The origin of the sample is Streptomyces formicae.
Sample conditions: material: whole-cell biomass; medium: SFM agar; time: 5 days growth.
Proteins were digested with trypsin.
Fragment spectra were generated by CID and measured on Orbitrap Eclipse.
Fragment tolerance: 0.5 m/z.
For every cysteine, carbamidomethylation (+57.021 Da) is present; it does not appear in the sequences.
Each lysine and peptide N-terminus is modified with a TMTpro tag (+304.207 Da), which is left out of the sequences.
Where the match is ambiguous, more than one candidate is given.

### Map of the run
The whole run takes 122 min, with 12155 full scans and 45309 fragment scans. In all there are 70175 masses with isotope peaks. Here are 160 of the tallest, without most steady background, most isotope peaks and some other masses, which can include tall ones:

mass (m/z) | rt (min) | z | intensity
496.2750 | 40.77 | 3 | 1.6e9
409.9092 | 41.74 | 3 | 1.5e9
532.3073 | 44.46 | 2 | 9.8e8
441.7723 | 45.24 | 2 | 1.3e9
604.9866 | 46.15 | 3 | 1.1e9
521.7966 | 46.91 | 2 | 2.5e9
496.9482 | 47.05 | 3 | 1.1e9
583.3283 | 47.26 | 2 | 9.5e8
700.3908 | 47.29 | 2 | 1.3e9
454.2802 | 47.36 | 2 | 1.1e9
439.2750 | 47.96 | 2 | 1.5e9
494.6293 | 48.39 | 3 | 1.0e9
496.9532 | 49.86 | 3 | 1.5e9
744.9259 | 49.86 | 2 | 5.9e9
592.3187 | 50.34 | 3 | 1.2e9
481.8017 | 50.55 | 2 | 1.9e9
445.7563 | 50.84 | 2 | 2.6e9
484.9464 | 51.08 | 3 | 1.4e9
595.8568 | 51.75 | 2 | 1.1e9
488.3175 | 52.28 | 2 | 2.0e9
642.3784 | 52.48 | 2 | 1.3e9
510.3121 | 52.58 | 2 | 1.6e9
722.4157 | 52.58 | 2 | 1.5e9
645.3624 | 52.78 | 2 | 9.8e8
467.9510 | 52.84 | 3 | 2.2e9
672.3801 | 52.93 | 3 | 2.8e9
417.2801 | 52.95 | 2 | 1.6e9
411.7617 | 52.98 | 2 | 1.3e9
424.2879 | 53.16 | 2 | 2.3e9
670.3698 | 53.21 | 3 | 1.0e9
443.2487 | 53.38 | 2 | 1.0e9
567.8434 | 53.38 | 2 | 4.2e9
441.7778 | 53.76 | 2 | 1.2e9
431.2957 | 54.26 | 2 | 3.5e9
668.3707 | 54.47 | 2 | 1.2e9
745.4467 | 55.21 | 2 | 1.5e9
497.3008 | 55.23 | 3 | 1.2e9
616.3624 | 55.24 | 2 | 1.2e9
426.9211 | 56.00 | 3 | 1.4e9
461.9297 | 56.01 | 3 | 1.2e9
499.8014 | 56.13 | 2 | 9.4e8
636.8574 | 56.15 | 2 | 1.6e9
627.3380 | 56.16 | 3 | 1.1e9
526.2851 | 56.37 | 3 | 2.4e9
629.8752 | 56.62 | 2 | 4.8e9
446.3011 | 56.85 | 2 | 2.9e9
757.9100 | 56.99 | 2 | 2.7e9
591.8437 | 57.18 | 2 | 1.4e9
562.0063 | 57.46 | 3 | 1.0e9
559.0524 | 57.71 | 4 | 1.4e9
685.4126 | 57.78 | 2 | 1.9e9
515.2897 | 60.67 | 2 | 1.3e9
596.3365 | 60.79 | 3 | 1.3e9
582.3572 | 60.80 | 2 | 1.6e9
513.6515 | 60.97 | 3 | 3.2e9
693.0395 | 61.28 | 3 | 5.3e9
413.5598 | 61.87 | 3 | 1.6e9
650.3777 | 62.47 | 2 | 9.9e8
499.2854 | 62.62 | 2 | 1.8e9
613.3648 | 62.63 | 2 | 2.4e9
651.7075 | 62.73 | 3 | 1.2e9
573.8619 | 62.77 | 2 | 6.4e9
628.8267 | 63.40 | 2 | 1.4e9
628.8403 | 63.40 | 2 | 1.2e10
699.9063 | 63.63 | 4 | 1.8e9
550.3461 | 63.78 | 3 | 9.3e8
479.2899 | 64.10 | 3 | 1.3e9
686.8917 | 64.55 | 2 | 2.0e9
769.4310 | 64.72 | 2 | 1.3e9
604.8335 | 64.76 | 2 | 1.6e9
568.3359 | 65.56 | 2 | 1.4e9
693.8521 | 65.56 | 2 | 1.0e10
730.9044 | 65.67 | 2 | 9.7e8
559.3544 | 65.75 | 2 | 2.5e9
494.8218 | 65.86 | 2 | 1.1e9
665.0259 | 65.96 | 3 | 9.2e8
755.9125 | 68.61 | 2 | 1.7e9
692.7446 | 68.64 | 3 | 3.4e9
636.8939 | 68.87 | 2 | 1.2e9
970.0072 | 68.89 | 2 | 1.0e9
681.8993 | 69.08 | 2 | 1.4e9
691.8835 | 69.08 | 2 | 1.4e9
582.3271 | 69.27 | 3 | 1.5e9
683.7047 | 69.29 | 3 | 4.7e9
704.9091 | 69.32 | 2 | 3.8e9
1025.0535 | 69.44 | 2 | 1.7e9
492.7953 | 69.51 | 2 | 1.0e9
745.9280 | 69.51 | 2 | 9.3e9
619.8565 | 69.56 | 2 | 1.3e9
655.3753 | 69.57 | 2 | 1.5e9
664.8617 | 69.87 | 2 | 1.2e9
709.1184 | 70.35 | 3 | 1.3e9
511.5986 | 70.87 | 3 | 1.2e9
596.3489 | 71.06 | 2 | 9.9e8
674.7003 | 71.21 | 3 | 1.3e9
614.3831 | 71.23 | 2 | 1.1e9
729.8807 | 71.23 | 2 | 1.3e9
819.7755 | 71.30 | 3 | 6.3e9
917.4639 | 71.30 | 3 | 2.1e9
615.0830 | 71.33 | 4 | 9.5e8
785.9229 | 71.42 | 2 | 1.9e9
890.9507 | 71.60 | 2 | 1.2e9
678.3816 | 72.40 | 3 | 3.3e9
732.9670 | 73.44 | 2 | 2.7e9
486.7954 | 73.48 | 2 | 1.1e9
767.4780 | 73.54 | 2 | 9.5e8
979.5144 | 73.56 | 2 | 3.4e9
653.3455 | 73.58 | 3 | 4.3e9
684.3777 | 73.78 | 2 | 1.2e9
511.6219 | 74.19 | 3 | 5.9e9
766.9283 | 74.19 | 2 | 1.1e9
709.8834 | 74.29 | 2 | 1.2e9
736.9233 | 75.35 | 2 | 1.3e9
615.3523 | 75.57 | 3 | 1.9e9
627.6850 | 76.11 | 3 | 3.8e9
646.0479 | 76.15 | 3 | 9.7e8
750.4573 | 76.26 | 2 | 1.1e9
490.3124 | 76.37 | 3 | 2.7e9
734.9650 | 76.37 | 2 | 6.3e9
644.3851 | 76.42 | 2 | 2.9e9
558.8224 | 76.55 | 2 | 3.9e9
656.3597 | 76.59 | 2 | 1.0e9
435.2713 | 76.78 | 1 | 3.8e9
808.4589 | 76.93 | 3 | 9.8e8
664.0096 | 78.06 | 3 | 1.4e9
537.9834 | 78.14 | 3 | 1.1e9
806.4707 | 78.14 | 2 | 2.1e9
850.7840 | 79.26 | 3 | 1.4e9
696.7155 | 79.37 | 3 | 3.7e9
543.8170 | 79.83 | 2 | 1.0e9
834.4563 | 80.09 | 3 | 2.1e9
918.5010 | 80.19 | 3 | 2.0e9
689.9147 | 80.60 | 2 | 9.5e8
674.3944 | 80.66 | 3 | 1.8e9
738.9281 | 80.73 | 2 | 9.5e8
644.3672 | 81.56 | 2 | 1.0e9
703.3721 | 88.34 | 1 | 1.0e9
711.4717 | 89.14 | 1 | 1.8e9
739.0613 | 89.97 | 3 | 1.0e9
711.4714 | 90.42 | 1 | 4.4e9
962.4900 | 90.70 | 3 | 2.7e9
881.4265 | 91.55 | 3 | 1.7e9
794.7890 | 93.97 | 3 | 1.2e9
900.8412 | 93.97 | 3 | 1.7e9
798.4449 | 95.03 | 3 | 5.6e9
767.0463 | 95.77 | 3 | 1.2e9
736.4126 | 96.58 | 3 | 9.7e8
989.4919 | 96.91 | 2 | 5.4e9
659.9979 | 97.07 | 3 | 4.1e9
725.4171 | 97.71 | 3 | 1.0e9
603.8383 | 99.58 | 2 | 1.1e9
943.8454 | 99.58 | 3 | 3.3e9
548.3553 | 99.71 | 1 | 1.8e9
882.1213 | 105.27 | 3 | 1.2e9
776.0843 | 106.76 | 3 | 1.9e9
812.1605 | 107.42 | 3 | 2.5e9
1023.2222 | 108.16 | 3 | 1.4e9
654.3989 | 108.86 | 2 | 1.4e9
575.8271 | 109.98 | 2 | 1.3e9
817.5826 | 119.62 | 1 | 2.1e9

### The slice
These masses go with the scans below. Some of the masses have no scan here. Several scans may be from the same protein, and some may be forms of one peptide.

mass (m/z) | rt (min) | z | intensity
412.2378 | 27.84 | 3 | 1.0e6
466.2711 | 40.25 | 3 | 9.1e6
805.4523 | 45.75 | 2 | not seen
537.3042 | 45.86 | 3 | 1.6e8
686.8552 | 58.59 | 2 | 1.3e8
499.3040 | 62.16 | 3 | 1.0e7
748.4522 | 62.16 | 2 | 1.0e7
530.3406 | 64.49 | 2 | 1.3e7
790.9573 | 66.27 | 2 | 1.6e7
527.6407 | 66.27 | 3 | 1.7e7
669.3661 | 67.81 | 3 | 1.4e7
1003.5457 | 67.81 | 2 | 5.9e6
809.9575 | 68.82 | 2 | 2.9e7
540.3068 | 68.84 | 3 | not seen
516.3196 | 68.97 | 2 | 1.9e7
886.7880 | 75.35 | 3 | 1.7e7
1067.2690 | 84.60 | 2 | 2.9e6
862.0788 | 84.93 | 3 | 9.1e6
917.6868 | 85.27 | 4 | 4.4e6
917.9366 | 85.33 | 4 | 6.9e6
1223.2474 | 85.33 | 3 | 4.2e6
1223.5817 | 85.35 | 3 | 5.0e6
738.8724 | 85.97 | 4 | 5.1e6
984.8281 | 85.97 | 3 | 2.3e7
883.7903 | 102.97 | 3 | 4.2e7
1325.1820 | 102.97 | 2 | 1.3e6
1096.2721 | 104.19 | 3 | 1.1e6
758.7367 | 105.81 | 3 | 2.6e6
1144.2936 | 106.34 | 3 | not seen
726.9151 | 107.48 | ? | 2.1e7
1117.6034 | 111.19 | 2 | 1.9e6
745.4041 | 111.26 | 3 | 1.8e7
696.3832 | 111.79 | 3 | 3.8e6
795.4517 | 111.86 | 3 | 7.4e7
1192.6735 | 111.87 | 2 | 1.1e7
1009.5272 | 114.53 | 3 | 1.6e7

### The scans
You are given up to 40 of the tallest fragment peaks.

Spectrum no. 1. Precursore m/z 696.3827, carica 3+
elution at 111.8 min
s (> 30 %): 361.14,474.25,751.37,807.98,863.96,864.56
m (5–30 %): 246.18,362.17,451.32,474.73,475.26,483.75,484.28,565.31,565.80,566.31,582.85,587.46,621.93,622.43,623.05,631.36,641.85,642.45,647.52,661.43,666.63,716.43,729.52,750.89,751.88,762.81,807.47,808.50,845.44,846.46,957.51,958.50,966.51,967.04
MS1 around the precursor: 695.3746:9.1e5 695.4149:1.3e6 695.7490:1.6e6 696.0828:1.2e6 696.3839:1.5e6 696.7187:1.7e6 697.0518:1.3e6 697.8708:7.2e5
Fragment annotation: 246.18 y(2) | 361.14 y(3) | 474.25 y(4) | 587.46 y(5) | 716.43 y(6) | 845.44 y(7) | 966.51 b(7) | 565.31 b(8) 2+ | 621.93 b(9) 2+ | 751.37 b(11) 2+ | 807.47 b(12) 2+ | 863.96 b(13) 2+ | 957.51 b(15) 2+ | 647.52 y(11) 2+ or b(4) | 362.17 y(3) iso1
Putative peptide: ASLAFTAYLEELIDAR (0.90)
Protein: Putative cytochrome P450 hydroxylase (KY5_4263, A0A291QC48)

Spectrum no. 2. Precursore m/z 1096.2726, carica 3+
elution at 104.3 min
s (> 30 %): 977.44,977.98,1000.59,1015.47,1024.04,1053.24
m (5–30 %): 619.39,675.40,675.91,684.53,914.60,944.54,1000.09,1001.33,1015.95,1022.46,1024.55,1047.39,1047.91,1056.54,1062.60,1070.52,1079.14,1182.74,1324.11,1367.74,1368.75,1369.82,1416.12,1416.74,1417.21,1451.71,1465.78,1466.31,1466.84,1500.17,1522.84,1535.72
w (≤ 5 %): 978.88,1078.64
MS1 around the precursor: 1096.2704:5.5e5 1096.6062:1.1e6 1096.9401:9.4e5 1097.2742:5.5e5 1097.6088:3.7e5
Fragment annotation: 1062.60 y(10) | 914.60 b(7) | 1367.74 b(12) | 1416.12 b(27) 2+ | 1368.75 b(12) iso1
Putative peptide: AVPLDGGPAATLPYGVVGDVAHGPEGQVLLL (0.60); alternatively something unlisted (0.40)
Protein: Tricorn protease homolog (KY5_2665c, A0A291Q885), if the peptide is right

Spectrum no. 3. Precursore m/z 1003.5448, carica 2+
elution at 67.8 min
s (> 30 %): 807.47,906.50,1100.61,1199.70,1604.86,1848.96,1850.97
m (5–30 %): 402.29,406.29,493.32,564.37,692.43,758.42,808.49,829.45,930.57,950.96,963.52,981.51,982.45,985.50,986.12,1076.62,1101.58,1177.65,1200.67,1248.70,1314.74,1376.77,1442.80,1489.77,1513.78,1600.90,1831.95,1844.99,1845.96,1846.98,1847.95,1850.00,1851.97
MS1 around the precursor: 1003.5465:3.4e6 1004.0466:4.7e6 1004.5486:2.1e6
Fragment annotation: 402.29 y(3) | 758.42 y(6) | 829.45 y(7) | 930.57 y(8) | 1100.61 y(10) | 1199.70 y(11) | 1314.74 y(12) | 1442.80 y(13) | 1513.78 y(14) | 1600.90 y(15) | 406.29 b(1) | 493.32 b(2) | 564.37 b(3) | 692.43 b(4) | 807.47 b(5) | 906.50 b(6) | 963.52 b(7) | 1076.62 b(8) | 1177.65 b(9) | 1248.70 b(10) | 1376.77 b(11) | 1489.77 b(12) | 1604.86 b(13) | 1831.95 b(15) | 808.49 b(5) iso1 | 1101.58 y(10) iso1 | 1200.67 y(11) iso1
Putative peptide: TSAQDVGLTAQLDQVR (0.99)
Protein: Protein GrpE (grpE, A0A291QC18)

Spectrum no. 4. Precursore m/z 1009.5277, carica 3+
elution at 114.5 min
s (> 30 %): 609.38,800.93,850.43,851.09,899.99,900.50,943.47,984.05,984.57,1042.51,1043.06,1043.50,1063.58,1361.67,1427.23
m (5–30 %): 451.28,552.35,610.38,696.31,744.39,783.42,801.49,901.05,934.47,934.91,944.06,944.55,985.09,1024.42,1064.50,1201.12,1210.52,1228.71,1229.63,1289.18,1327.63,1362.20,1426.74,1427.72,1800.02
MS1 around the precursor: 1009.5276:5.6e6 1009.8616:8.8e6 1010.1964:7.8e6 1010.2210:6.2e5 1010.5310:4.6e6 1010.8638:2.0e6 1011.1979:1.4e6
Fragment annotation: 451.28 y(3) | 552.35 y(4) | 609.38 y(5) | 696.31 y(6) | 783.42 y(7) | 943.47 y(8) | 1042.51 y(9) | 1228.71 y(11) | 1327.63 y(12) | 1426.74 y(13) | 1063.58 b(8) | 744.39 b(12) 2+ | 800.93 b(13) 2+ | 850.43 b(14) 2+ | 899.99 b(15) 2+ | 1043.06 b(18) 2+ | 984.05 b(17)-H2O 2+ | 610.38 y(5) iso1 | 1064.50 b(8) iso1 | 1229.63 y(11) iso1
Putative peptide: EAVADDGTPVLDLVVSVVCSSGTYIR (0.90)
Protein: tRNA pseudouridine synthase B (truB, A0A291QGZ2)

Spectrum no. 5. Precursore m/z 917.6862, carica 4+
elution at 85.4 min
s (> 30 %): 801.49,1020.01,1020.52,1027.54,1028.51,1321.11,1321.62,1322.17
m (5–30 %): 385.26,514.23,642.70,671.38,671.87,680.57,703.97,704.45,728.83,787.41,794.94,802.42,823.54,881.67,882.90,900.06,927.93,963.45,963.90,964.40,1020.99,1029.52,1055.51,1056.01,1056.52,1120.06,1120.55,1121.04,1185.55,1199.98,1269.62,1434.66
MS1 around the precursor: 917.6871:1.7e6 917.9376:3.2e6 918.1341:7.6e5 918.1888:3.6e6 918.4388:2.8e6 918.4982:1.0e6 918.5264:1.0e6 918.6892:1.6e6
Fragment annotation: 385.26 y(3) | 704.45 y(6) | 801.49 y(7) | 1027.54 y(9) | 514.23 y(9) 2+ | 1269.62 y(12) | 671.38 b(9) 2+ | 728.83 b(10) 2+ | 927.93 b(14) 2+ | 963.45 b(15) 2+ | 1020.01 b(16) 2+ | 1056.01 b(17) 2+ | 1120.06 b(18) 2+ | 1199.98 b(19) 2+ | 1321.11 b(22) 2+ | 802.42 y(7) iso1 | 1028.51 y(9) iso1
Putative peptide: RGAYGSWCVDPDSVALAECGGQPEPFGDPLR (0.90)
Protein: Siderophore synthetase component, ligase (KY5_5929, A0A291QHF0)

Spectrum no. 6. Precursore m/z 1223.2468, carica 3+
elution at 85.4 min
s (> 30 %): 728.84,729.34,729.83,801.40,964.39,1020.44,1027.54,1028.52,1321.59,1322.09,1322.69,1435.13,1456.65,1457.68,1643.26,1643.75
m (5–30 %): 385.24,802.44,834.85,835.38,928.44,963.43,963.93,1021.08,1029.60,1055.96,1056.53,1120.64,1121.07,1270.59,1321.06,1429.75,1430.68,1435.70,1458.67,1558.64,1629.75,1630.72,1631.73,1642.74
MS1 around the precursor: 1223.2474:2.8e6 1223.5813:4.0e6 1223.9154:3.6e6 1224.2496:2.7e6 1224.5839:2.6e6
The same neutral mass as scan 5, at another charge and at about the same time. Shared peaks include that scan's b(15) 2+, b(16) 2+, b(17) 2+, b(22) 2+, y(3), y(7) and y(9).
Fragment annotation: 385.24 y(3) | 801.40 y(7) | 1027.54 y(9) | 1429.75 y(13) | 1558.64 y(14) | 1629.75 y(15) | 1456.65 b(10) | 729.34 b(10) 2+ | 834.85 b(12) 2+ | 928.44 b(14) 2+ | 963.43 b(15) 2+ | 1020.44 b(16) 2+ | 1055.96 b(17) 2+ | 1321.59 b(22) 2+ | 1642.74 b(28) 2+ | 802.44 y(7) iso1 | 1028.52 y(9) iso1 | 1630.72 y(15) iso1
Putative peptide: RGAYGSWCVDPDSVALAECGGQPEPFGDPLR (0.90)
Protein: Siderophore synthetase component, ligase (KY5_5929, A0A291QHF0)

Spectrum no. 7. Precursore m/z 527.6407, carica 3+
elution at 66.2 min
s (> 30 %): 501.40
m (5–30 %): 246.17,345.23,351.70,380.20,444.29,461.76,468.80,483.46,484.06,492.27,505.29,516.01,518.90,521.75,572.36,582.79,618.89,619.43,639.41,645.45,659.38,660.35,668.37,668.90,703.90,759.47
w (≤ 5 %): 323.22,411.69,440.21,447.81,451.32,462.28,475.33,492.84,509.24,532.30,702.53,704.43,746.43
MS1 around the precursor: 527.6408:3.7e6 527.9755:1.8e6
Fragment annotation: 246.17 y(2) | 345.23 y(3) | 444.29 y(4) | 572.36 y(5) | 659.38 y(6) | 411.69 y(7) 2+ | 440.21 y(8) 2+ | 468.80 y(9) 2+ | 475.33 b(2) | 532.30 b(3) | 645.45 b(4) | 702.53 b(5) | 759.47 b(6) | 380.20 b(6) 2+ | 461.76 b(7) 2+ | 505.29 b(8) 2+ | 618.89 b(10) 2+ | 668.37 b(11) 2+ | 703.90 b(12) 2+ | 521.75 precursor-H2O 3+ | 660.35 y(6) iso1
Putative peptide: AVGLGGYSQVVAR (0.99)
Protein: Transcriptional regulator, TetR family (KY5_5278c, A0A291QFK6)

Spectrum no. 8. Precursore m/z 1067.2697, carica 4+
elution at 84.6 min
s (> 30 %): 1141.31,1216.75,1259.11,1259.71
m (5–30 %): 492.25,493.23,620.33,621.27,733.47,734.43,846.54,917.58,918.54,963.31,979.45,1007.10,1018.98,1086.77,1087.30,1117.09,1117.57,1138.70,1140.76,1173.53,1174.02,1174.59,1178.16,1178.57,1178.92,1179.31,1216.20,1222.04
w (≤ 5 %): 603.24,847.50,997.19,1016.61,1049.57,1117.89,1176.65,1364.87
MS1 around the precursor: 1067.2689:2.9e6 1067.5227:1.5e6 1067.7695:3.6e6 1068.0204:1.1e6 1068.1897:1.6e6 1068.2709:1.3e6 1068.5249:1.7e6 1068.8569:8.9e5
Fragment annotation: 492.25 y(4) | 733.47 y(6) | 846.54 y(7) | 917.58 y(8) | 1016.61 y(9) | 1176.65 y(10) | 1259.11 y(33) 3+ | 979.45 b(6) | 1174.02 b(18) 2+ | 1222.04 b(19) 2+ | 1117.09 b(27) 3+ | 1140.76 b(28) 3+ | 1178.57 b(29) 3+ | 1259.71 y(11)-H2O | 620.33 y(5) or b(3) | 1216.20 y(32) 3+ or b(30) 3+ | 493.23 y(4) iso1 | 734.43 y(6) iso1 | 847.50 y(7) iso1 | 918.54 y(8) iso1
Putative peptide: EGEPFDPTIHEALM(ox)HSYAPDVTETTCVAILQPGYR at M+1 (0.75); alternatively EGEPFDPTIH(ox)EALMHSYAPDVTETTCVAILQPGYR at M+1 (0.05); alternatively EGEPFDPTIHEALMH(ox)SYAPDVTETTCVAILQPGYR at M+1 (0.05)
These differ only in where the modification sits.
Protein: Protein GrpE (grpE, A0A291QC18)

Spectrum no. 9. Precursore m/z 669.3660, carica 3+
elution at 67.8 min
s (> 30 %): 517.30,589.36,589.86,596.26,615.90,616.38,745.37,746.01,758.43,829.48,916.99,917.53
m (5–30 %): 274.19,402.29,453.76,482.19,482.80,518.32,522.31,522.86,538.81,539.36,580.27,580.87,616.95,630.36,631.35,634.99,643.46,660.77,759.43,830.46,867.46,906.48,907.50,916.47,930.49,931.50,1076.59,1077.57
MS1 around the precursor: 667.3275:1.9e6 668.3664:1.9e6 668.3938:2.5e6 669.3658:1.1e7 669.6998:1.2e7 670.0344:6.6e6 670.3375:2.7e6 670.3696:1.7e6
The same neutral mass as scan 3, in a different charge state and at about the same time. Shared peaks include that scan's b(6), b(8), y(3), y(6), y(7) and y(8).
Fragment annotation: 274.19 y(2) | 402.29 y(3) | 517.30 y(4) | 630.36 y(5) | 758.43 y(6) | 829.48 y(7) | 930.49 y(8) | 522.31 y(9) 2+ | 906.48 b(6) | 1076.59 b(8) | 538.81 b(8) 2+ | 589.36 b(9) 2+ | 745.37 b(12) 2+ | 916.99 b(15) 2+ | 615.90 b(10)-H2O 2+ | 518.32 y(4) iso1 | 631.35 y(5) iso1 | 931.50 y(8) iso1
Putative peptide: TSAQDVGLTAQLDQVR (0.99)
Protein: Protein GrpE (grpE, A0A291QC18)

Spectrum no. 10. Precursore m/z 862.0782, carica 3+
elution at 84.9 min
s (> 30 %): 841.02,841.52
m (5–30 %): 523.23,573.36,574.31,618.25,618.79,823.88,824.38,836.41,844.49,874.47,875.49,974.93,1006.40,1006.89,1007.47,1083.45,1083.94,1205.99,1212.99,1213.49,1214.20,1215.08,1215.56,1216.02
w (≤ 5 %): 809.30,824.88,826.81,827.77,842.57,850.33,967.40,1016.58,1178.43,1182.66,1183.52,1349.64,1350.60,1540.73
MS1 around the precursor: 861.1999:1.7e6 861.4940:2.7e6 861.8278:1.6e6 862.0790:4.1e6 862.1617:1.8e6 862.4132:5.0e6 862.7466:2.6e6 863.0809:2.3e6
Fragment annotation: 874.47 y(7) | 1349.64 y(12) | 618.25 b(7) 2+ | 1006.89 b(14) 2+ | 573.36 y(5) or y(10) 2+ | 875.49 y(7) iso1
Putative peptide: DNFWRPDM(ox)GGVDWDGVLER (0.90)
Protein: Tricorn protease homolog (KY5_2665c, A0A291Q885)

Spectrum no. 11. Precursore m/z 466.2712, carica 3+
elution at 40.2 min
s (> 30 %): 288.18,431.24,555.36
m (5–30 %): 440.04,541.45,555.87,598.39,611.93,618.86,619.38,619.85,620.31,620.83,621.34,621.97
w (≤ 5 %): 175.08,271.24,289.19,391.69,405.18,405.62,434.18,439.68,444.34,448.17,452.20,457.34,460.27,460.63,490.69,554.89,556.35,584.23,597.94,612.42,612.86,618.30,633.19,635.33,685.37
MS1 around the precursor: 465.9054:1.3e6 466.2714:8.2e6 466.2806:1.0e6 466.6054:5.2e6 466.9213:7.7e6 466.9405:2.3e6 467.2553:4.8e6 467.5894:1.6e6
Fragment annotation: 175.08 y(1) | 288.18 y(2) | 685.37 y(7) | 391.69 y(8) 2+ | 555.36 b(9) 2+ | 611.93 b(10) 2+ | 541.45 b(2)-NH3 | 598.39 b(3)-NH3
Putative peptide: RPGPPGGGELR (0.99)
Protein: PASTA domain-containing protein (KY5_4701c, A0A291QDE2)

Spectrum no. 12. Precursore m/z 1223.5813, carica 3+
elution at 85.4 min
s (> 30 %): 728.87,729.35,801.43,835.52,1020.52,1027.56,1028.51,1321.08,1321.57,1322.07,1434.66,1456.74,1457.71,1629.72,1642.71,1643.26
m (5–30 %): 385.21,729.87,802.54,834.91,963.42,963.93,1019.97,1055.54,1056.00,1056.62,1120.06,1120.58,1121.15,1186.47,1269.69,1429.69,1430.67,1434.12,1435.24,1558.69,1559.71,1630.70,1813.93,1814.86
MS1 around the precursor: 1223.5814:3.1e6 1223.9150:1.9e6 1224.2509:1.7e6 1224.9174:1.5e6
Fragment annotation: 385.21 y(3) | 801.43 y(7) | 1027.56 y(9) | 1269.69 y(12) | 1429.69 y(13) | 1558.69 y(14) | 1629.72 y(15) | 1813.93 y(17) | 1456.74 b(10) | 728.87 b(10) 2+ | 834.91 b(12) 2+ | 963.93 b(15) 2+ | 1019.97 b(16) 2+ | 1056.00 b(17) 2+ | 1120.06 b(18) 2+ | 1321.57 b(22) 2+ | 1434.12 b(24) 2+ | 1642.71 b(28) 2+ | 802.54 y(7) iso1 | 1028.51 y(9) iso1 | 1430.67 y(13) iso1 | 1457.71 b(10) iso1 | 1559.71 y(14) iso1 | 1630.70 y(15) iso1 | 1814.86 y(17) iso1
Putative peptide: RGAYGSWCVDPDSVALAECGGQPEPFGDPLR at M+1 (0.90)
Protein: Siderophore synthetase component, ligase (KY5_5929, A0A291QHF0)

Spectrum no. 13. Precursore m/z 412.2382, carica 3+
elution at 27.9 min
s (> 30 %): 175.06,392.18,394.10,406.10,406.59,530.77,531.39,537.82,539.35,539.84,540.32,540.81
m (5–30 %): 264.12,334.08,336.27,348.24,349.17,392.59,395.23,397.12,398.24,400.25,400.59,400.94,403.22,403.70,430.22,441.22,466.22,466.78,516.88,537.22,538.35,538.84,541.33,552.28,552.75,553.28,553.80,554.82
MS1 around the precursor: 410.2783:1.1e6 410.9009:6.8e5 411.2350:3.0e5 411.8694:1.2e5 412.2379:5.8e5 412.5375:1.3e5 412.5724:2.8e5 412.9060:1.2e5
Fragment annotation: 175.06 y(1) | 441.22 y(3) | 398.24 b(4) 2+ | 466.22 b(5) 2+ | 530.77 b(6) 2+ | 406.59 precursor-H2O 3+
Putative peptide: RAYVHER (0.90)
Protein: Tricorn protease homolog (KY5_2665c, A0A291Q885)

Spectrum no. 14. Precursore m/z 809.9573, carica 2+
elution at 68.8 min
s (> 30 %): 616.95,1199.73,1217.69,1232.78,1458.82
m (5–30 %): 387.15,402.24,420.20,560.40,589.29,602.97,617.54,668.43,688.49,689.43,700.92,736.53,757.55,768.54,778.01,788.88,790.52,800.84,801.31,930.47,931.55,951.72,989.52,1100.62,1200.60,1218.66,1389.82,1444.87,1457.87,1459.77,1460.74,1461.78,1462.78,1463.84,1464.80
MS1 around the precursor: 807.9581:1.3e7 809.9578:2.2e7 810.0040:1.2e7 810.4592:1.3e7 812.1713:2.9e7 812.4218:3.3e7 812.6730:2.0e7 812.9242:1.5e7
Relative to scan 3, the neutral mass is about 387.17 Da lighter. Recurring here: scan 3's y(3), y(8), y(10) and y(11). Shifted by that mass: scan 3's b(5) to 420.20 (b(1) here), b(8) to 689.43 (b(4) here), b(9) to 790.52 (b(5) here), b(11) to 989.52 (b(7) here), b(13) to 1217.69 (b(9) here).
Fragment annotation: 402.24 y(3) | 930.47 y(8) | 1100.62 y(10) | 1199.73 y(11) | 420.20 b(1) | 689.43 b(4) | 790.52 b(5) | 989.52 b(7) | 1217.69 b(9) | 1444.87 b(11) | 800.84 precursor-H2O 2+ | 1218.66 b(9) iso1
Putative peptide: DVGLTAQLDQVR (0.99)
Protein: Protein GrpE (grpE, A0A291QC18)

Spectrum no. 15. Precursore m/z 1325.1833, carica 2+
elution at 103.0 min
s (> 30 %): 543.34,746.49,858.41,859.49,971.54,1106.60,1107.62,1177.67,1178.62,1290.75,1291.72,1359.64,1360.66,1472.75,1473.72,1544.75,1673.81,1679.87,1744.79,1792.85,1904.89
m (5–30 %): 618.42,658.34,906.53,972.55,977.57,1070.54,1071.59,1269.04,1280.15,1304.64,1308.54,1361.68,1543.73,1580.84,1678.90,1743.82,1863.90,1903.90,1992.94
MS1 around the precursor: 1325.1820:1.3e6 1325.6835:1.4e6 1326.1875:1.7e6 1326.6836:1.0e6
Fragment annotation: 543.34 y(5) | 658.34 y(6) | 858.41 y(8) | 971.54 y(9) | 1070.54 y(10) | 1359.64 y(12) | 1472.75 y(13) | 1543.73 y(14) | 1743.82 y(16) | 1903.90 y(17) | 618.42 b(3) | 746.49 b(4) | 906.53 b(5) | 977.57 b(6) | 1106.60 b(7) | 1177.67 b(8) | 1290.75 b(9) | 1678.90 b(12) | 972.55 y(9) iso1 | 1107.62 b(7) iso1 | 1178.62 b(8) iso1 | 1291.72 b(9) iso1
Putative peptide: VTLQCAEAICEVIAEDTGLPR (0.99)
Protein: Transcriptional regulator, TetR family (KY5_5278c, A0A291QFK6)

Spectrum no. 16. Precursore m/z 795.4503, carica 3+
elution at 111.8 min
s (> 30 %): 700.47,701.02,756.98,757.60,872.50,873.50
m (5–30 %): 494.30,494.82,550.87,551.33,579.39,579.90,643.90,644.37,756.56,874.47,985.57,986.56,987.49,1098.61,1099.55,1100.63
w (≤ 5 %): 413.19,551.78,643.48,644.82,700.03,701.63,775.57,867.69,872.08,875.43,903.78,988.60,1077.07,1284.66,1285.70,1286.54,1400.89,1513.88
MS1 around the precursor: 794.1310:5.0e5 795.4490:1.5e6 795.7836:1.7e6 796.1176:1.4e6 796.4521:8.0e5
Fragment annotation: 872.50 y(8) | 985.57 y(9) | 1098.61 y(10) | 1284.66 y(12) | 494.30 b(7) 2+ | 550.87 b(8) 2+ | 643.90 b(10) 2+ | 700.47 b(11) 2+ | 756.98 b(12) 2+ | 1077.07 b(18) 2+ | 873.50 y(8) iso1 | 986.56 y(9) iso1 | 1285.70 y(12) iso1
Putative peptide: EIAAANLLGELLPTLDDVGR (0.90)
Protein: Protein GrpE (grpE, A0A291QC18)

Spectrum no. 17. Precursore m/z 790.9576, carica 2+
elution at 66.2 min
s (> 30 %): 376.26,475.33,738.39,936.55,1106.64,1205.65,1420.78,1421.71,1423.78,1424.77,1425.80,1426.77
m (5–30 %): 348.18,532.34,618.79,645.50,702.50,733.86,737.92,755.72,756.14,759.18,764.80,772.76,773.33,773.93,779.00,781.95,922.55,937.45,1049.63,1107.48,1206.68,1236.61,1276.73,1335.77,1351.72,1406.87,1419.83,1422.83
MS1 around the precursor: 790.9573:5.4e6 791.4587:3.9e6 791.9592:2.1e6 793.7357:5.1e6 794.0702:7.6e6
Same neutral mass as scan 7, at another charge and at about the same time. Recurring here: scan 7's b(2), b(3), b(4) and b(5).
Fragment annotation: 936.55 y(9) | 1049.63 y(10) | 1106.64 y(11) | 1205.65 y(12) | 376.26 b(1) | 475.33 b(2) | 532.34 b(3) | 645.50 b(4) | 702.50 b(5) | 922.55 b(7) | 1236.61 b(10) | 1335.77 b(11) | 1406.87 b(12) | 348.18 a(1) | 781.95 precursor-H2O 2+ | 937.45 y(9) iso1 | 1107.48 y(11) iso1 | 1206.68 y(12) iso1
Putative peptide: AVGLGGYSQVVAR (0.99)
Protein: Transcriptional regulator, TetR family (KY5_5278c, A0A291QFK6)

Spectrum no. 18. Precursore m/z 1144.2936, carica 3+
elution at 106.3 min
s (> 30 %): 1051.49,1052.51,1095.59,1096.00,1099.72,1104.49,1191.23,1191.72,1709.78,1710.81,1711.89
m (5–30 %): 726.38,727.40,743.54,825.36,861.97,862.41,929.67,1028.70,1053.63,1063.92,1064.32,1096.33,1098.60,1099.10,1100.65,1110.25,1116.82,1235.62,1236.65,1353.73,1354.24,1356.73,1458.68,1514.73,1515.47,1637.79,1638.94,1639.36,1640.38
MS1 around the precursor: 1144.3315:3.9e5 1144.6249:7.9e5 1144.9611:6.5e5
Fragment annotation: 726.38 y(5) | 825.36 y(6) | 1051.49 y(8) | 1235.62 y(10) | 1709.78 y(14) | 1514.73 y(27) 2+ | 743.54 b(4) | 929.67 b(6) | 1028.70 b(7) | 1099.72 b(8) | 1356.73 b(11) | 861.97 b(14) 2+ | 1099.10 b(18) 2+ | 1353.73 b(23) 2+ | 1052.51 y(8) iso1 | 1100.65 b(8) iso1
Putative peptide: VILLGEVASVAVEHPVYDALPEVPYQYR (0.90)
Protein: Siderophore synthetase component, ligase (KY5_5929, A0A291QHF0)

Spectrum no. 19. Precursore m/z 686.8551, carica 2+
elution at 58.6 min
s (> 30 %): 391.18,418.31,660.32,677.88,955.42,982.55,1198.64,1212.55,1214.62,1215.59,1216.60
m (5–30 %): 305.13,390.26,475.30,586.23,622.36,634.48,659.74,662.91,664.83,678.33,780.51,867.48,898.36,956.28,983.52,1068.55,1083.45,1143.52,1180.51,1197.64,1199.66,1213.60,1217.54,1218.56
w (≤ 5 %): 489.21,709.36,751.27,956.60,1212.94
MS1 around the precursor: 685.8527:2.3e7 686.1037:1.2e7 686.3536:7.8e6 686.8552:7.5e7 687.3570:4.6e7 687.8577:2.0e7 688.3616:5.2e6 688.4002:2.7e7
Fragment annotation: 391.18 y(3) | 751.27 y(7) | 898.36 y(8) | 955.42 y(9) | 418.31 b(1) | 475.30 b(2) | 622.36 b(3) | 709.36 b(4) | 780.51 b(5) | 867.48 b(6) | 982.55 b(7) | 1083.45 b(8) | 1198.64 b(9) | 489.21 y(4)-NH3 | 1180.51 b(9)-H2O | 390.26 a(1) | 677.88 precursor-H2O 2+ | 956.28 y(9) iso1 | 983.52 b(7) iso1 | 1199.66 b(9) iso1
Putative peptide: IGFSASDTDR (0.99)
Protein: Siderophore synthetase component, ligase (KY5_5929, A0A291QHF0)

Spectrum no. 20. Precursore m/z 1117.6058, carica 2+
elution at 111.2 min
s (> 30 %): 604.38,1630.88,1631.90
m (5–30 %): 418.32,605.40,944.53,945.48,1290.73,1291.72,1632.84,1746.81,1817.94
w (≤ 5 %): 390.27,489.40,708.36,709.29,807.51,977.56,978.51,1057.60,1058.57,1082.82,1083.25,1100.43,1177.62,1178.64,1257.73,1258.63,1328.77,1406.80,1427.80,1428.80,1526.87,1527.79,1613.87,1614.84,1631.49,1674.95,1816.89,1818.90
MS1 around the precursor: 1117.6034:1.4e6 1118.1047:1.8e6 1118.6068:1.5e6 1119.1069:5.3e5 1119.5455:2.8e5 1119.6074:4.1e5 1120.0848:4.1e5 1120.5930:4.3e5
Fragment annotation: 708.36 y(6) | 807.51 y(7) | 977.56 y(9) | 1177.62 y(11) | 1290.73 y(12) | 1630.88 y(15) | 1816.89 y(17) | 418.32 b(1) | 489.40 b(2) | 604.38 b(3) | 944.53 b(6) | 1057.60 b(7) | 1257.73 b(9) | 1328.77 b(10) | 1427.80 b(11) | 1526.87 b(12) | 1613.87 y(15)-NH3 | 390.27 a(1) | 605.40 b(3) iso1 | 709.29 y(6) iso1 | 945.48 b(6) iso1 | 1058.57 b(7) iso1 | 1614.84 y(15)-NH3 iso1
Putative peptide: IADPQDIAEAVVFLASDR (0.99)
Protein: 2,3-dihydro-2,3-dihydroxybenzoate dehydrogenase (KY5_3428, A0A291QA94)

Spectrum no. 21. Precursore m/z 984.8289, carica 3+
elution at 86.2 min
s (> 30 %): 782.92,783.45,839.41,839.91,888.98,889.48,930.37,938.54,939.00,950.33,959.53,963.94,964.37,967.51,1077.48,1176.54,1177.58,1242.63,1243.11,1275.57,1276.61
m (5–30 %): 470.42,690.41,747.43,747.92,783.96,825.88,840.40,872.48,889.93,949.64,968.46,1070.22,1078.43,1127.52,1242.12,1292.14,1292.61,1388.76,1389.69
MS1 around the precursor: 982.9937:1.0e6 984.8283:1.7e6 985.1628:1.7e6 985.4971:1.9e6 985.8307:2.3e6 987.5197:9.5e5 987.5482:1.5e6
Fragment annotation: 470.42 y(4) | 930.37 y(8) | 1077.48 y(9) | 1176.54 y(10) | 1275.57 y(11) | 1388.76 y(12) | 1243.11 y(23) 2+ | 872.48 b(5) | 959.53 b(6) | 690.41 b(10) 2+ | 747.43 b(11) 2+ | 782.92 b(12) 2+ | 839.91 b(13) 2+ | 888.98 b(14) 2+ | 939.00 b(15) 2+ | 1127.52 b(18) 2+ | 1242.12 b(20) 2+ | 1078.43 y(9) iso1 | 1276.61 y(11) iso1
Putative peptide: YGTVFSPHGENAIVVFDDDDVPVR (0.99)
Protein: Siderophore synthetase component, ligase (KY5_5929, A0A291QHF0)

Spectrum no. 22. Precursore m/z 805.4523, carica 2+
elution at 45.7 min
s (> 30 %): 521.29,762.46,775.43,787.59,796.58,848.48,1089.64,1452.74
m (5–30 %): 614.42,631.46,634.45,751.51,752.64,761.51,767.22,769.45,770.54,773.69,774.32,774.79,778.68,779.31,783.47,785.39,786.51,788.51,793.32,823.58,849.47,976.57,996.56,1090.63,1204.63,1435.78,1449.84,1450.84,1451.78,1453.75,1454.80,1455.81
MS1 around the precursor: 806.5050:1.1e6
Fragment annotation: 614.42 y(6) | 751.51 y(7) | 848.48 y(8) | 976.57 y(9) | 1089.64 y(10) | 1204.63 y(11) | 521.29 b(2) | 634.45 b(3) | 762.46 b(4) | 996.56 b(6) | 1435.78 b(11) | 796.58 precursor-H2O 2+ | 849.47 y(8) iso1 | 1090.63 y(10) iso1
Putative peptide: TDLQPHPVTAAR (0.99)
Protein: Tricorn protease homolog (KY5_2665c, A0A291Q885)

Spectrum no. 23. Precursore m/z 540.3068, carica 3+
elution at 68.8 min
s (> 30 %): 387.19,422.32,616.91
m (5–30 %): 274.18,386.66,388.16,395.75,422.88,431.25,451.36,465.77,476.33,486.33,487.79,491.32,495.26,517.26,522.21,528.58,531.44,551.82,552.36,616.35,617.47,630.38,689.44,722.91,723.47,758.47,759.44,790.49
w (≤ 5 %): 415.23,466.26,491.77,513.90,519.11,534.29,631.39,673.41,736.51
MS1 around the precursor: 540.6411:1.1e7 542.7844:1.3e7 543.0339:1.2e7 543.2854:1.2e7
Relative to scan 3, the neutral mass is about 387.18 Da lighter. Recurring here: that scan's y(6). Moved by the same mass: scan 3's b(8) to 689.44 (b(4) here), b(9) to 790.49 (b(5) here).
Fragment annotation: 274.18 y(2) | 517.26 y(4) | 630.38 y(5) | 758.47 y(6) | 415.23 y(7) 2+ | 465.77 y(8) 2+ | 522.21 y(9) 2+ | 689.44 b(4) | 790.49 b(5) | 431.25 b(6) 2+ | 495.26 b(7) 2+ | 551.82 b(8) 2+ | 673.41 b(10) 2+ | 722.91 b(11) 2+ | 422.32 b(6)-H2O 2+ | 486.33 b(7)-H2O 2+ | 491.32 a(2) | 631.39 y(5) iso1 | 759.44 y(6) iso1
Putative peptide: DVGLTAQLDQVR (0.99)
Protein: Protein GrpE (grpE, A0A291QC18)

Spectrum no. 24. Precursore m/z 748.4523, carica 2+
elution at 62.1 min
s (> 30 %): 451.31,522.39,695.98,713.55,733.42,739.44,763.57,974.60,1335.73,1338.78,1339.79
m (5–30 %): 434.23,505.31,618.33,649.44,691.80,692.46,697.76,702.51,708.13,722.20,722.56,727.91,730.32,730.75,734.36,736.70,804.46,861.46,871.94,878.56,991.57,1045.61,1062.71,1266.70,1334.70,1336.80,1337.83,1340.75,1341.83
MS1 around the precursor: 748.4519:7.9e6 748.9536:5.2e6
Fragment annotation: 451.31 y(1) | 522.39 y(2) | 692.46 y(4) | 763.57 y(5) | 878.56 y(6) | 991.57 y(7) | 1062.71 y(8) | 434.23 b(1) | 505.31 b(2) | 618.33 b(3) | 733.42 b(4) | 804.46 b(5) | 861.46 b(6) | 974.60 b(7) | 1045.61 b(8) | 739.44 precursor-H2O 2+ | 734.36 b(4) iso1
Putative peptide: EAIDAGIAK (0.99)
Protein: tRNA pseudouridine synthase B (truB, A0A291QGZ2)

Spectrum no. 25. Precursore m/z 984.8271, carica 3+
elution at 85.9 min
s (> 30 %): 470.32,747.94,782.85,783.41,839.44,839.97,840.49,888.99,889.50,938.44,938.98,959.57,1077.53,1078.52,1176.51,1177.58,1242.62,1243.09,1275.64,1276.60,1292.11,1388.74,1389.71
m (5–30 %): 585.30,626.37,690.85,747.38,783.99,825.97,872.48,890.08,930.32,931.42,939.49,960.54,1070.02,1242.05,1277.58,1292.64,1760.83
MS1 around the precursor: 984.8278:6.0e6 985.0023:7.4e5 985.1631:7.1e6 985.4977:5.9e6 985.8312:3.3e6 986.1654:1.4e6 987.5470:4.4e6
The same precursor as scan 21 and at about the same time. Shared peaks include scan 21's b(20) 2+, y(4), y(8), y(9), y(10), y(11), y(12) and y(23) 2+.
Fragment annotation: 470.32 y(4) | 585.30 y(5) | 930.32 y(8) | 1077.53 y(9) | 1176.51 y(10) | 1275.64 y(11) | 1388.74 y(12) | 1243.09 y(23) 2+ | 626.37 b(3) | 872.48 b(5) | 959.57 b(6) | 690.85 b(10) 2+ | 747.38 b(11) 2+ | 782.85 b(12) 2+ | 839.44 b(13) 2+ | 888.99 b(14) 2+ | 938.98 b(15) 2+ | 1070.02 b(17) 2+ | 1242.05 b(20) 2+ | 1292.11 b(21) 2+ | 1389.71 b(23) 2+ | 931.42 y(8) iso1 | 960.54 b(6) iso1 | 1078.52 y(9) iso1 | 1177.58 y(10) iso1
Putative peptide: YGTVFSPHGENAIVVFDDDDVPVR (0.99)
Protein: Siderophore synthetase component, ligase (KY5_5929, A0A291QHF0)

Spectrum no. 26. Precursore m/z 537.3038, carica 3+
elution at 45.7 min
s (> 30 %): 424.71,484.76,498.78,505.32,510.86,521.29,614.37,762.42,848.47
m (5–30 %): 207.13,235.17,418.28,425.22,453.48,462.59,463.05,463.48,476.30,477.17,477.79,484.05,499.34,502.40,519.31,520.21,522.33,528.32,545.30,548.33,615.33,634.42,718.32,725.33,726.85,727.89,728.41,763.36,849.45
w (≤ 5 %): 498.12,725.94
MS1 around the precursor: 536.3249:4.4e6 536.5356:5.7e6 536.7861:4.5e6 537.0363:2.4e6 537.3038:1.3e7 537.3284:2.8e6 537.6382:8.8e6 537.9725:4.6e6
The same neutral mass as scan 22, in a different charge state and at about the same time. The peaks in common include scan 22's b(2), b(3), b(4), y(6) and y(8).
Fragment annotation: 418.28 y(4) | 614.37 y(6) | 848.47 y(8) | 424.71 y(8) 2+ | 545.30 y(10) 2+ | 521.29 b(2) | 634.42 b(3) | 762.42 b(4) | 498.78 b(6) 2+ | 718.32 b(11) 2+ | 499.34 y(5)-H2O | 522.33 b(2) iso1 | 615.33 y(6) iso1 | 763.36 b(4) iso1 | 849.45 y(8) iso1
Putative peptide: TDLQPHPVTAAR (0.99)
Protein: Tricorn protease homolog (KY5_2665c, A0A291Q885)

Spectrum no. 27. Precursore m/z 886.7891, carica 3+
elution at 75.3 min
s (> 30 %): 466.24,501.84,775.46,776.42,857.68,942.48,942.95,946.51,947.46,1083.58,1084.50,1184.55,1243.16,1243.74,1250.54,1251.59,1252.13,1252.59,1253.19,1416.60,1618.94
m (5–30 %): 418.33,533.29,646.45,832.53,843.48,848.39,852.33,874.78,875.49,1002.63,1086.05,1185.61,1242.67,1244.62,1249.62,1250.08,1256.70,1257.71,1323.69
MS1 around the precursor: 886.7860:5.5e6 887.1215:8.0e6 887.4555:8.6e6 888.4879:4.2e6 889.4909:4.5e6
Fragment annotation: 776.42 y(7) | 946.51 y(9) | 1083.58 y(10) | 1184.55 y(11) | 942.48 y(19) 2+ | 533.29 b(2) | 646.45 b(3) | 775.46 b(4) | 1002.63 b(7) | 1243.74 b(10) | 1086.05 b(19) 2+ | 1242.67 b(22) 2+ | 947.46 y(9) iso1 | 1084.50 y(10) iso1 | 1185.61 y(11) iso1 | 1244.62 b(10) iso1
Putative peptide: EVLEVGAAGLCATHGLTGEQADR (0.99)
Protein: Transcriptional regulator, GntR family, in hypothetical Actinobacterial gene cluster (KY5_1409, A0A291Q4K3)

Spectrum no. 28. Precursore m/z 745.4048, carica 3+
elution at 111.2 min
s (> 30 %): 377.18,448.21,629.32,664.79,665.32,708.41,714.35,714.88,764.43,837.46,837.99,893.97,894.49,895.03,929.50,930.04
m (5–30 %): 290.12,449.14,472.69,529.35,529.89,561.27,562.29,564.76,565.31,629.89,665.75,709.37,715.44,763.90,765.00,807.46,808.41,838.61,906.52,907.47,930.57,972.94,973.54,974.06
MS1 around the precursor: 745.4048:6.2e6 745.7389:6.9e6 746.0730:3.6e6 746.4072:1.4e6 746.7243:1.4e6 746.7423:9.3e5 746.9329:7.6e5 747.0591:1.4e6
Fragment annotation: 290.12 y(2) | 377.18 y(3) | 448.21 y(4) | 561.27 y(5) | 708.41 y(6) | 807.46 y(7) | 906.52 y(8) | 529.35 b(7) 2+ | 629.32 b(9) 2+ | 665.32 b(10) 2+ | 714.35 b(11) 2+ | 763.90 b(12) 2+ | 837.46 b(13) 2+ | 894.49 b(14) 2+ | 929.50 b(15) 2+ | 972.94 b(16) 2+ | 449.14 y(4) iso1 | 709.37 y(6) iso1
Putative peptide: IADPQDIAEAVVFLASDR (0.90)
Protein: 2,3-dihydro-2,3-dihydroxybenzoate dehydrogenase (KY5_3428, A0A291QA94)

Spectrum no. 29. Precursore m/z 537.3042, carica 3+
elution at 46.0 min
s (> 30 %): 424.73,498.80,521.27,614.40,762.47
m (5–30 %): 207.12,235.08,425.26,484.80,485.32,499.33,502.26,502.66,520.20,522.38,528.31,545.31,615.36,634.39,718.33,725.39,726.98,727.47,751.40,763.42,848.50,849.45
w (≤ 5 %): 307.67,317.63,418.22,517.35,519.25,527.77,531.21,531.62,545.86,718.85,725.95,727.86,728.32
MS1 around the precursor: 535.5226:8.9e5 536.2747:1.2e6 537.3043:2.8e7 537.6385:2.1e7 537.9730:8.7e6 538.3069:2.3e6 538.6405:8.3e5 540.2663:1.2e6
Same neutral mass as scan 22, in a different charge state and at about the same time. The peaks in common include scan 22's b(2), b(3), b(4), y(6), y(7) and y(8).
Fragment annotation: 418.22 y(4) | 517.35 y(5) | 614.40 y(6) | 307.67 y(6) 2+ | 751.40 y(7) | 848.50 y(8) | 424.73 y(8) 2+ | 545.31 y(10) 2+ | 521.27 b(2) | 634.39 b(3) | 762.47 b(4) | 498.80 b(6) 2+ | 718.33 b(11) 2+ | 522.38 b(2) iso1 | 615.36 y(6) iso1 | 763.42 b(4) iso1 | 849.45 y(8) iso1
Putative peptide: TDLQPHPVTAAR (0.99)
Protein: Tricorn protease homolog (KY5_2665c, A0A291Q885)

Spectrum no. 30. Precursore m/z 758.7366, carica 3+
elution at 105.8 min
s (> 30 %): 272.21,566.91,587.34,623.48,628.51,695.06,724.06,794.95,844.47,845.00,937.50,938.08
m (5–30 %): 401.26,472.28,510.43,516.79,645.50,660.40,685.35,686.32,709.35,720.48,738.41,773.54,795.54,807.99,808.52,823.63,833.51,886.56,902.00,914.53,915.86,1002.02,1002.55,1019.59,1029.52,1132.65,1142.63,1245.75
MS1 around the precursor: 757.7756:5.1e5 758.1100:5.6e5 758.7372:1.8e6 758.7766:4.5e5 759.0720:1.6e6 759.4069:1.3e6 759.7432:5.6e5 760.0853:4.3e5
Fragment annotation: 272.21 y(2) | 401.26 y(3) | 472.28 y(4) | 587.34 y(5) | 686.32 y(6) | 914.53 y(8) | 1029.52 y(9) | 1142.63 y(10) | 628.51 y(11) 2+ | 720.48 b(5) | 833.51 b(6) | 1019.59 b(7) | 510.43 b(7) 2+ | 1132.65 b(8) | 566.91 b(8) 2+ | 1245.75 b(9) | 623.48 b(9) 2+ | 738.41 b(11) 2+ | 794.95 b(12) 2+ | 844.47 b(13) 2+ | 902.00 b(14) 2+ | 937.50 b(15) 2+ | 1002.02 b(16) 2+
Putative peptide: ASAGELWLLDDLVDAEPR (0.99)
Protein: Tricorn protease homolog (KY5_2665c, A0A291Q885)

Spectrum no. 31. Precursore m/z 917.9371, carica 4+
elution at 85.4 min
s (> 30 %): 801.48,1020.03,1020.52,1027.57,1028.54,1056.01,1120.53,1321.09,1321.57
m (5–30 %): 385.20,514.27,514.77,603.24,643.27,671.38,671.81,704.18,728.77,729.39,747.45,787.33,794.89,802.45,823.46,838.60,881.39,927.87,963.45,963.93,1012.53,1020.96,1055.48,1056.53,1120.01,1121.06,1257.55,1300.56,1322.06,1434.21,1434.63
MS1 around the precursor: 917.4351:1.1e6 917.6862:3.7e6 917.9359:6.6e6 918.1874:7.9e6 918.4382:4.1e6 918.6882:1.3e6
Fragment annotation: 385.20 y(3) | 704.18 y(6) | 801.48 y(7) | 1027.57 y(9) | 514.27 y(9) 2+ | 671.38 b(9) 2+ | 728.77 b(10) 2+ | 927.87 b(14) 2+ | 963.45 b(15) 2+ | 1020.03 b(16) 2+ | 1056.01 b(17) 2+ | 1120.53 b(18) 2+ | 1257.55 b(21) 2+ | 1321.57 b(22) 2+ | 1434.63 b(24) 2+ | 802.45 y(7) iso1 | 1028.54 y(9) iso1
Putative peptide: RGAYGSWCVDPDSVALAECGGQPEPFGDPLR at M+1 (0.90)
Protein: Siderophore synthetase component, ligase (KY5_5929, A0A291QHF0)

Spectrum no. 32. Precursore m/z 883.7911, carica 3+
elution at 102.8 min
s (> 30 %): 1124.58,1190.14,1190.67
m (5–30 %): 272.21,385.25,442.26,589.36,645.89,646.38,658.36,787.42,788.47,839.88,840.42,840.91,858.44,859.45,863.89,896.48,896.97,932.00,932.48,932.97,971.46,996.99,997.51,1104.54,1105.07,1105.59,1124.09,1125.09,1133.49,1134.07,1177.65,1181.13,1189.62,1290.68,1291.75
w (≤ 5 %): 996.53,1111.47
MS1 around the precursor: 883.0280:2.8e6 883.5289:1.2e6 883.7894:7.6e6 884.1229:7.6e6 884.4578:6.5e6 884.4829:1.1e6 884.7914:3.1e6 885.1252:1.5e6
Same neutral mass as scan 15, in a different charge state and at about the same time. Shared peaks include that scan's b(8), b(9), y(6), y(8) and y(9).
Fragment annotation: 272.21 y(2) | 385.25 y(3) | 442.26 y(4) | 658.36 y(6) | 787.42 y(7) | 858.44 y(8) | 971.46 y(9) | 1177.65 b(8) | 589.36 b(8) 2+ | 1290.68 b(9) | 645.89 b(9) 2+ | 839.88 b(12) 2+ | 896.48 b(13) 2+ | 932.48 b(14) 2+ | 996.99 b(15) 2+ | 1104.54 b(17) 2+ | 1133.49 b(18) 2+ | 1189.62 b(19) 2+ | 1291.75 b(9) iso1
Putative peptide: VTLQCAEAICEVIAEDTGLPR (0.90)
Protein: Transcriptional regulator, TetR family (KY5_5278c, A0A291QFK6)

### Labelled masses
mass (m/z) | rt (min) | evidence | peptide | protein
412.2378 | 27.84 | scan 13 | RAYVHER | Tricorn protease homolog (A0A291Q885)
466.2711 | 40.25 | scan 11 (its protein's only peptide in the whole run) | RPGPPGGGELR | PASTA domain-containing protein (A0A291QDE2) (rests on one peptide)
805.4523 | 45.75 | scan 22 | TDLQPHPVTAAR | Tricorn protease homolog (A0A291Q885)
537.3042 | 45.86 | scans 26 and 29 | TDLQPHPVTAAR | Tricorn protease homolog (A0A291Q885)
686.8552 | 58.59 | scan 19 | IGFSASDTDR | Siderophore synthetase component, ligase (A0A291QHF0)
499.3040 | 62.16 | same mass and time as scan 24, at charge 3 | EAIDAGIAK | truB
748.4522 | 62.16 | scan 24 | EAIDAGIAK | truB
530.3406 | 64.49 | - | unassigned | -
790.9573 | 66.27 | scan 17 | AVGLGGYSQVVAR | Transcriptional regulator, TetR family (A0A291QFK6)
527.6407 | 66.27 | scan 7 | AVGLGGYSQVVAR | Transcriptional regulator, TetR family (A0A291QFK6)
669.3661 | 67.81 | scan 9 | TSAQDVGLTAQLDQVR | grpE
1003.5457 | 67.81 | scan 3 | TSAQDVGLTAQLDQVR | grpE
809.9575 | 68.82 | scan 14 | DVGLTAQLDQVR | grpE
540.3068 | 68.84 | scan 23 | DVGLTAQLDQVR | grpE
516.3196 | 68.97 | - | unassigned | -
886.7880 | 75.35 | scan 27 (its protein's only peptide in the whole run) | EVLEVGAAGLCATHGLTGEQADR | Transcriptional regulator, GntR family, in hypothetical Actinobacterial gene cluster (A0A291Q4K3) (rests on one peptide)
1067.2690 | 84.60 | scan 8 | EGEPFDPTIHEALM(ox)HSYAPDVTETTCVAILQPGYR at M+1 (site uncertain) | grpE
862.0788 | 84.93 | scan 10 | DNFWRPDM(ox)GGVDWDGVLER | Tricorn protease homolog (A0A291Q885)
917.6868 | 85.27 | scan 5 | RGAYGSWCVDPDSVALAECGGQPEPFGDPLR | Siderophore synthetase component, ligase (A0A291QHF0)
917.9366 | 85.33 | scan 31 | RGAYGSWCVDPDSVALAECGGQPEPFGDPLR at M+1 | Siderophore synthetase component, ligase (A0A291QHF0)
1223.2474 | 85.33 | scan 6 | RGAYGSWCVDPDSVALAECGGQPEPFGDPLR | Siderophore synthetase component, ligase (A0A291QHF0)
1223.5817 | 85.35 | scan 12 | RGAYGSWCVDPDSVALAECGGQPEPFGDPLR at M+1 | Siderophore synthetase component, ligase (A0A291QHF0)
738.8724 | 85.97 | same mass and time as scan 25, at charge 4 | YGTVFSPHGENAIVVFDDDDVPVR | Siderophore synthetase component, ligase (A0A291QHF0)
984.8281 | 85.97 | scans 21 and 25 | YGTVFSPHGENAIVVFDDDDVPVR | Siderophore synthetase component, ligase (A0A291QHF0)
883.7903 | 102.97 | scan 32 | VTLQCAEAICEVIAEDTGLPR | Transcriptional regulator, TetR family (A0A291QFK6)
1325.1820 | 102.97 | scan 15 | VTLQCAEAICEVIAEDTGLPR | Transcriptional regulator, TetR family (A0A291QFK6)
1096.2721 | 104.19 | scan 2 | AVPLDGGPAATLPYGVVGDVAHGPEGQVLLL (uncertain) | Tricorn protease homolog (A0A291Q885), if the peptide is right
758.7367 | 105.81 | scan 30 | ASAGELWLLDDLVDAEPR | Tricorn protease homolog (A0A291Q885)
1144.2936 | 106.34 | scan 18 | VILLGEVASVAVEHPVYDALPEVPYQYR | Siderophore synthetase component, ligase (A0A291QHF0)
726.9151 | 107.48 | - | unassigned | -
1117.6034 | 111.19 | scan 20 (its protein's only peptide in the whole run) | IADPQDIAEAVVFLASDR | 2,3-dihydro-2,3-dihydroxybenzoate dehydrogenase (A0A291QA94) (rests on one peptide)
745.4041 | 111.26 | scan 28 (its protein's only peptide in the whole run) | IADPQDIAEAVVFLASDR | 2,3-dihydro-2,3-dihydroxybenzoate dehydrogenase (A0A291QA94) (rests on one peptide)
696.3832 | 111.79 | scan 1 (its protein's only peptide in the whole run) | ASLAFTAYLEELIDAR | Putative cytochrome P450 hydroxylase (A0A291QC48) (rests on one peptide)
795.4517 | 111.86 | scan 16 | EIAAANLLGELLPTLDDVGR | grpE
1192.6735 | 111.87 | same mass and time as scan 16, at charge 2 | EIAAANLLGELLPTLDDVGR | grpE
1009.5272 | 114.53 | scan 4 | EAVADDGTPVLDLVVSVVCSSGTYIR | truB

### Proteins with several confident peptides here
- Scans 3, 8, 9, 14, 16 and 23: 4 peptides of Protein GrpE (grpE, A0A291QC18). These scans cover residues 51-66, 99-118 and 151-185 of its 233 residues.
- Scans 4 and 24: 2 peptides of tRNA pseudouridine synthase B (truB, A0A291QGZ2). These scans cover residues 104-112 and 163-188 of its 301 residues.
- Scans 5, 6, 12, 18, 19, 21, 25 and 31: 4 peptides of Siderophore synthetase component, ligase (KY5_5929, A0A291QHF0). These scans cover residues 90-120, 188-197, 362-389 and 460-483 of its 622 residues.
- Scans 7, 15, 17 and 32: 2 peptides of Transcriptional regulator, TetR family (KY5_5278c, A0A291QFK6). These scans cover residues 137-157 and 164-176 of its 217 residues.
- Scans 10, 13, 22, 26, 29 and 30: 4 peptides of Tricorn protease homolog (KY5_2665c, A0A291Q885). These scans cover residues 254-271, 282-293, 698-716 and 870-876 of its 1075 residues. Scan 2 may belong here too.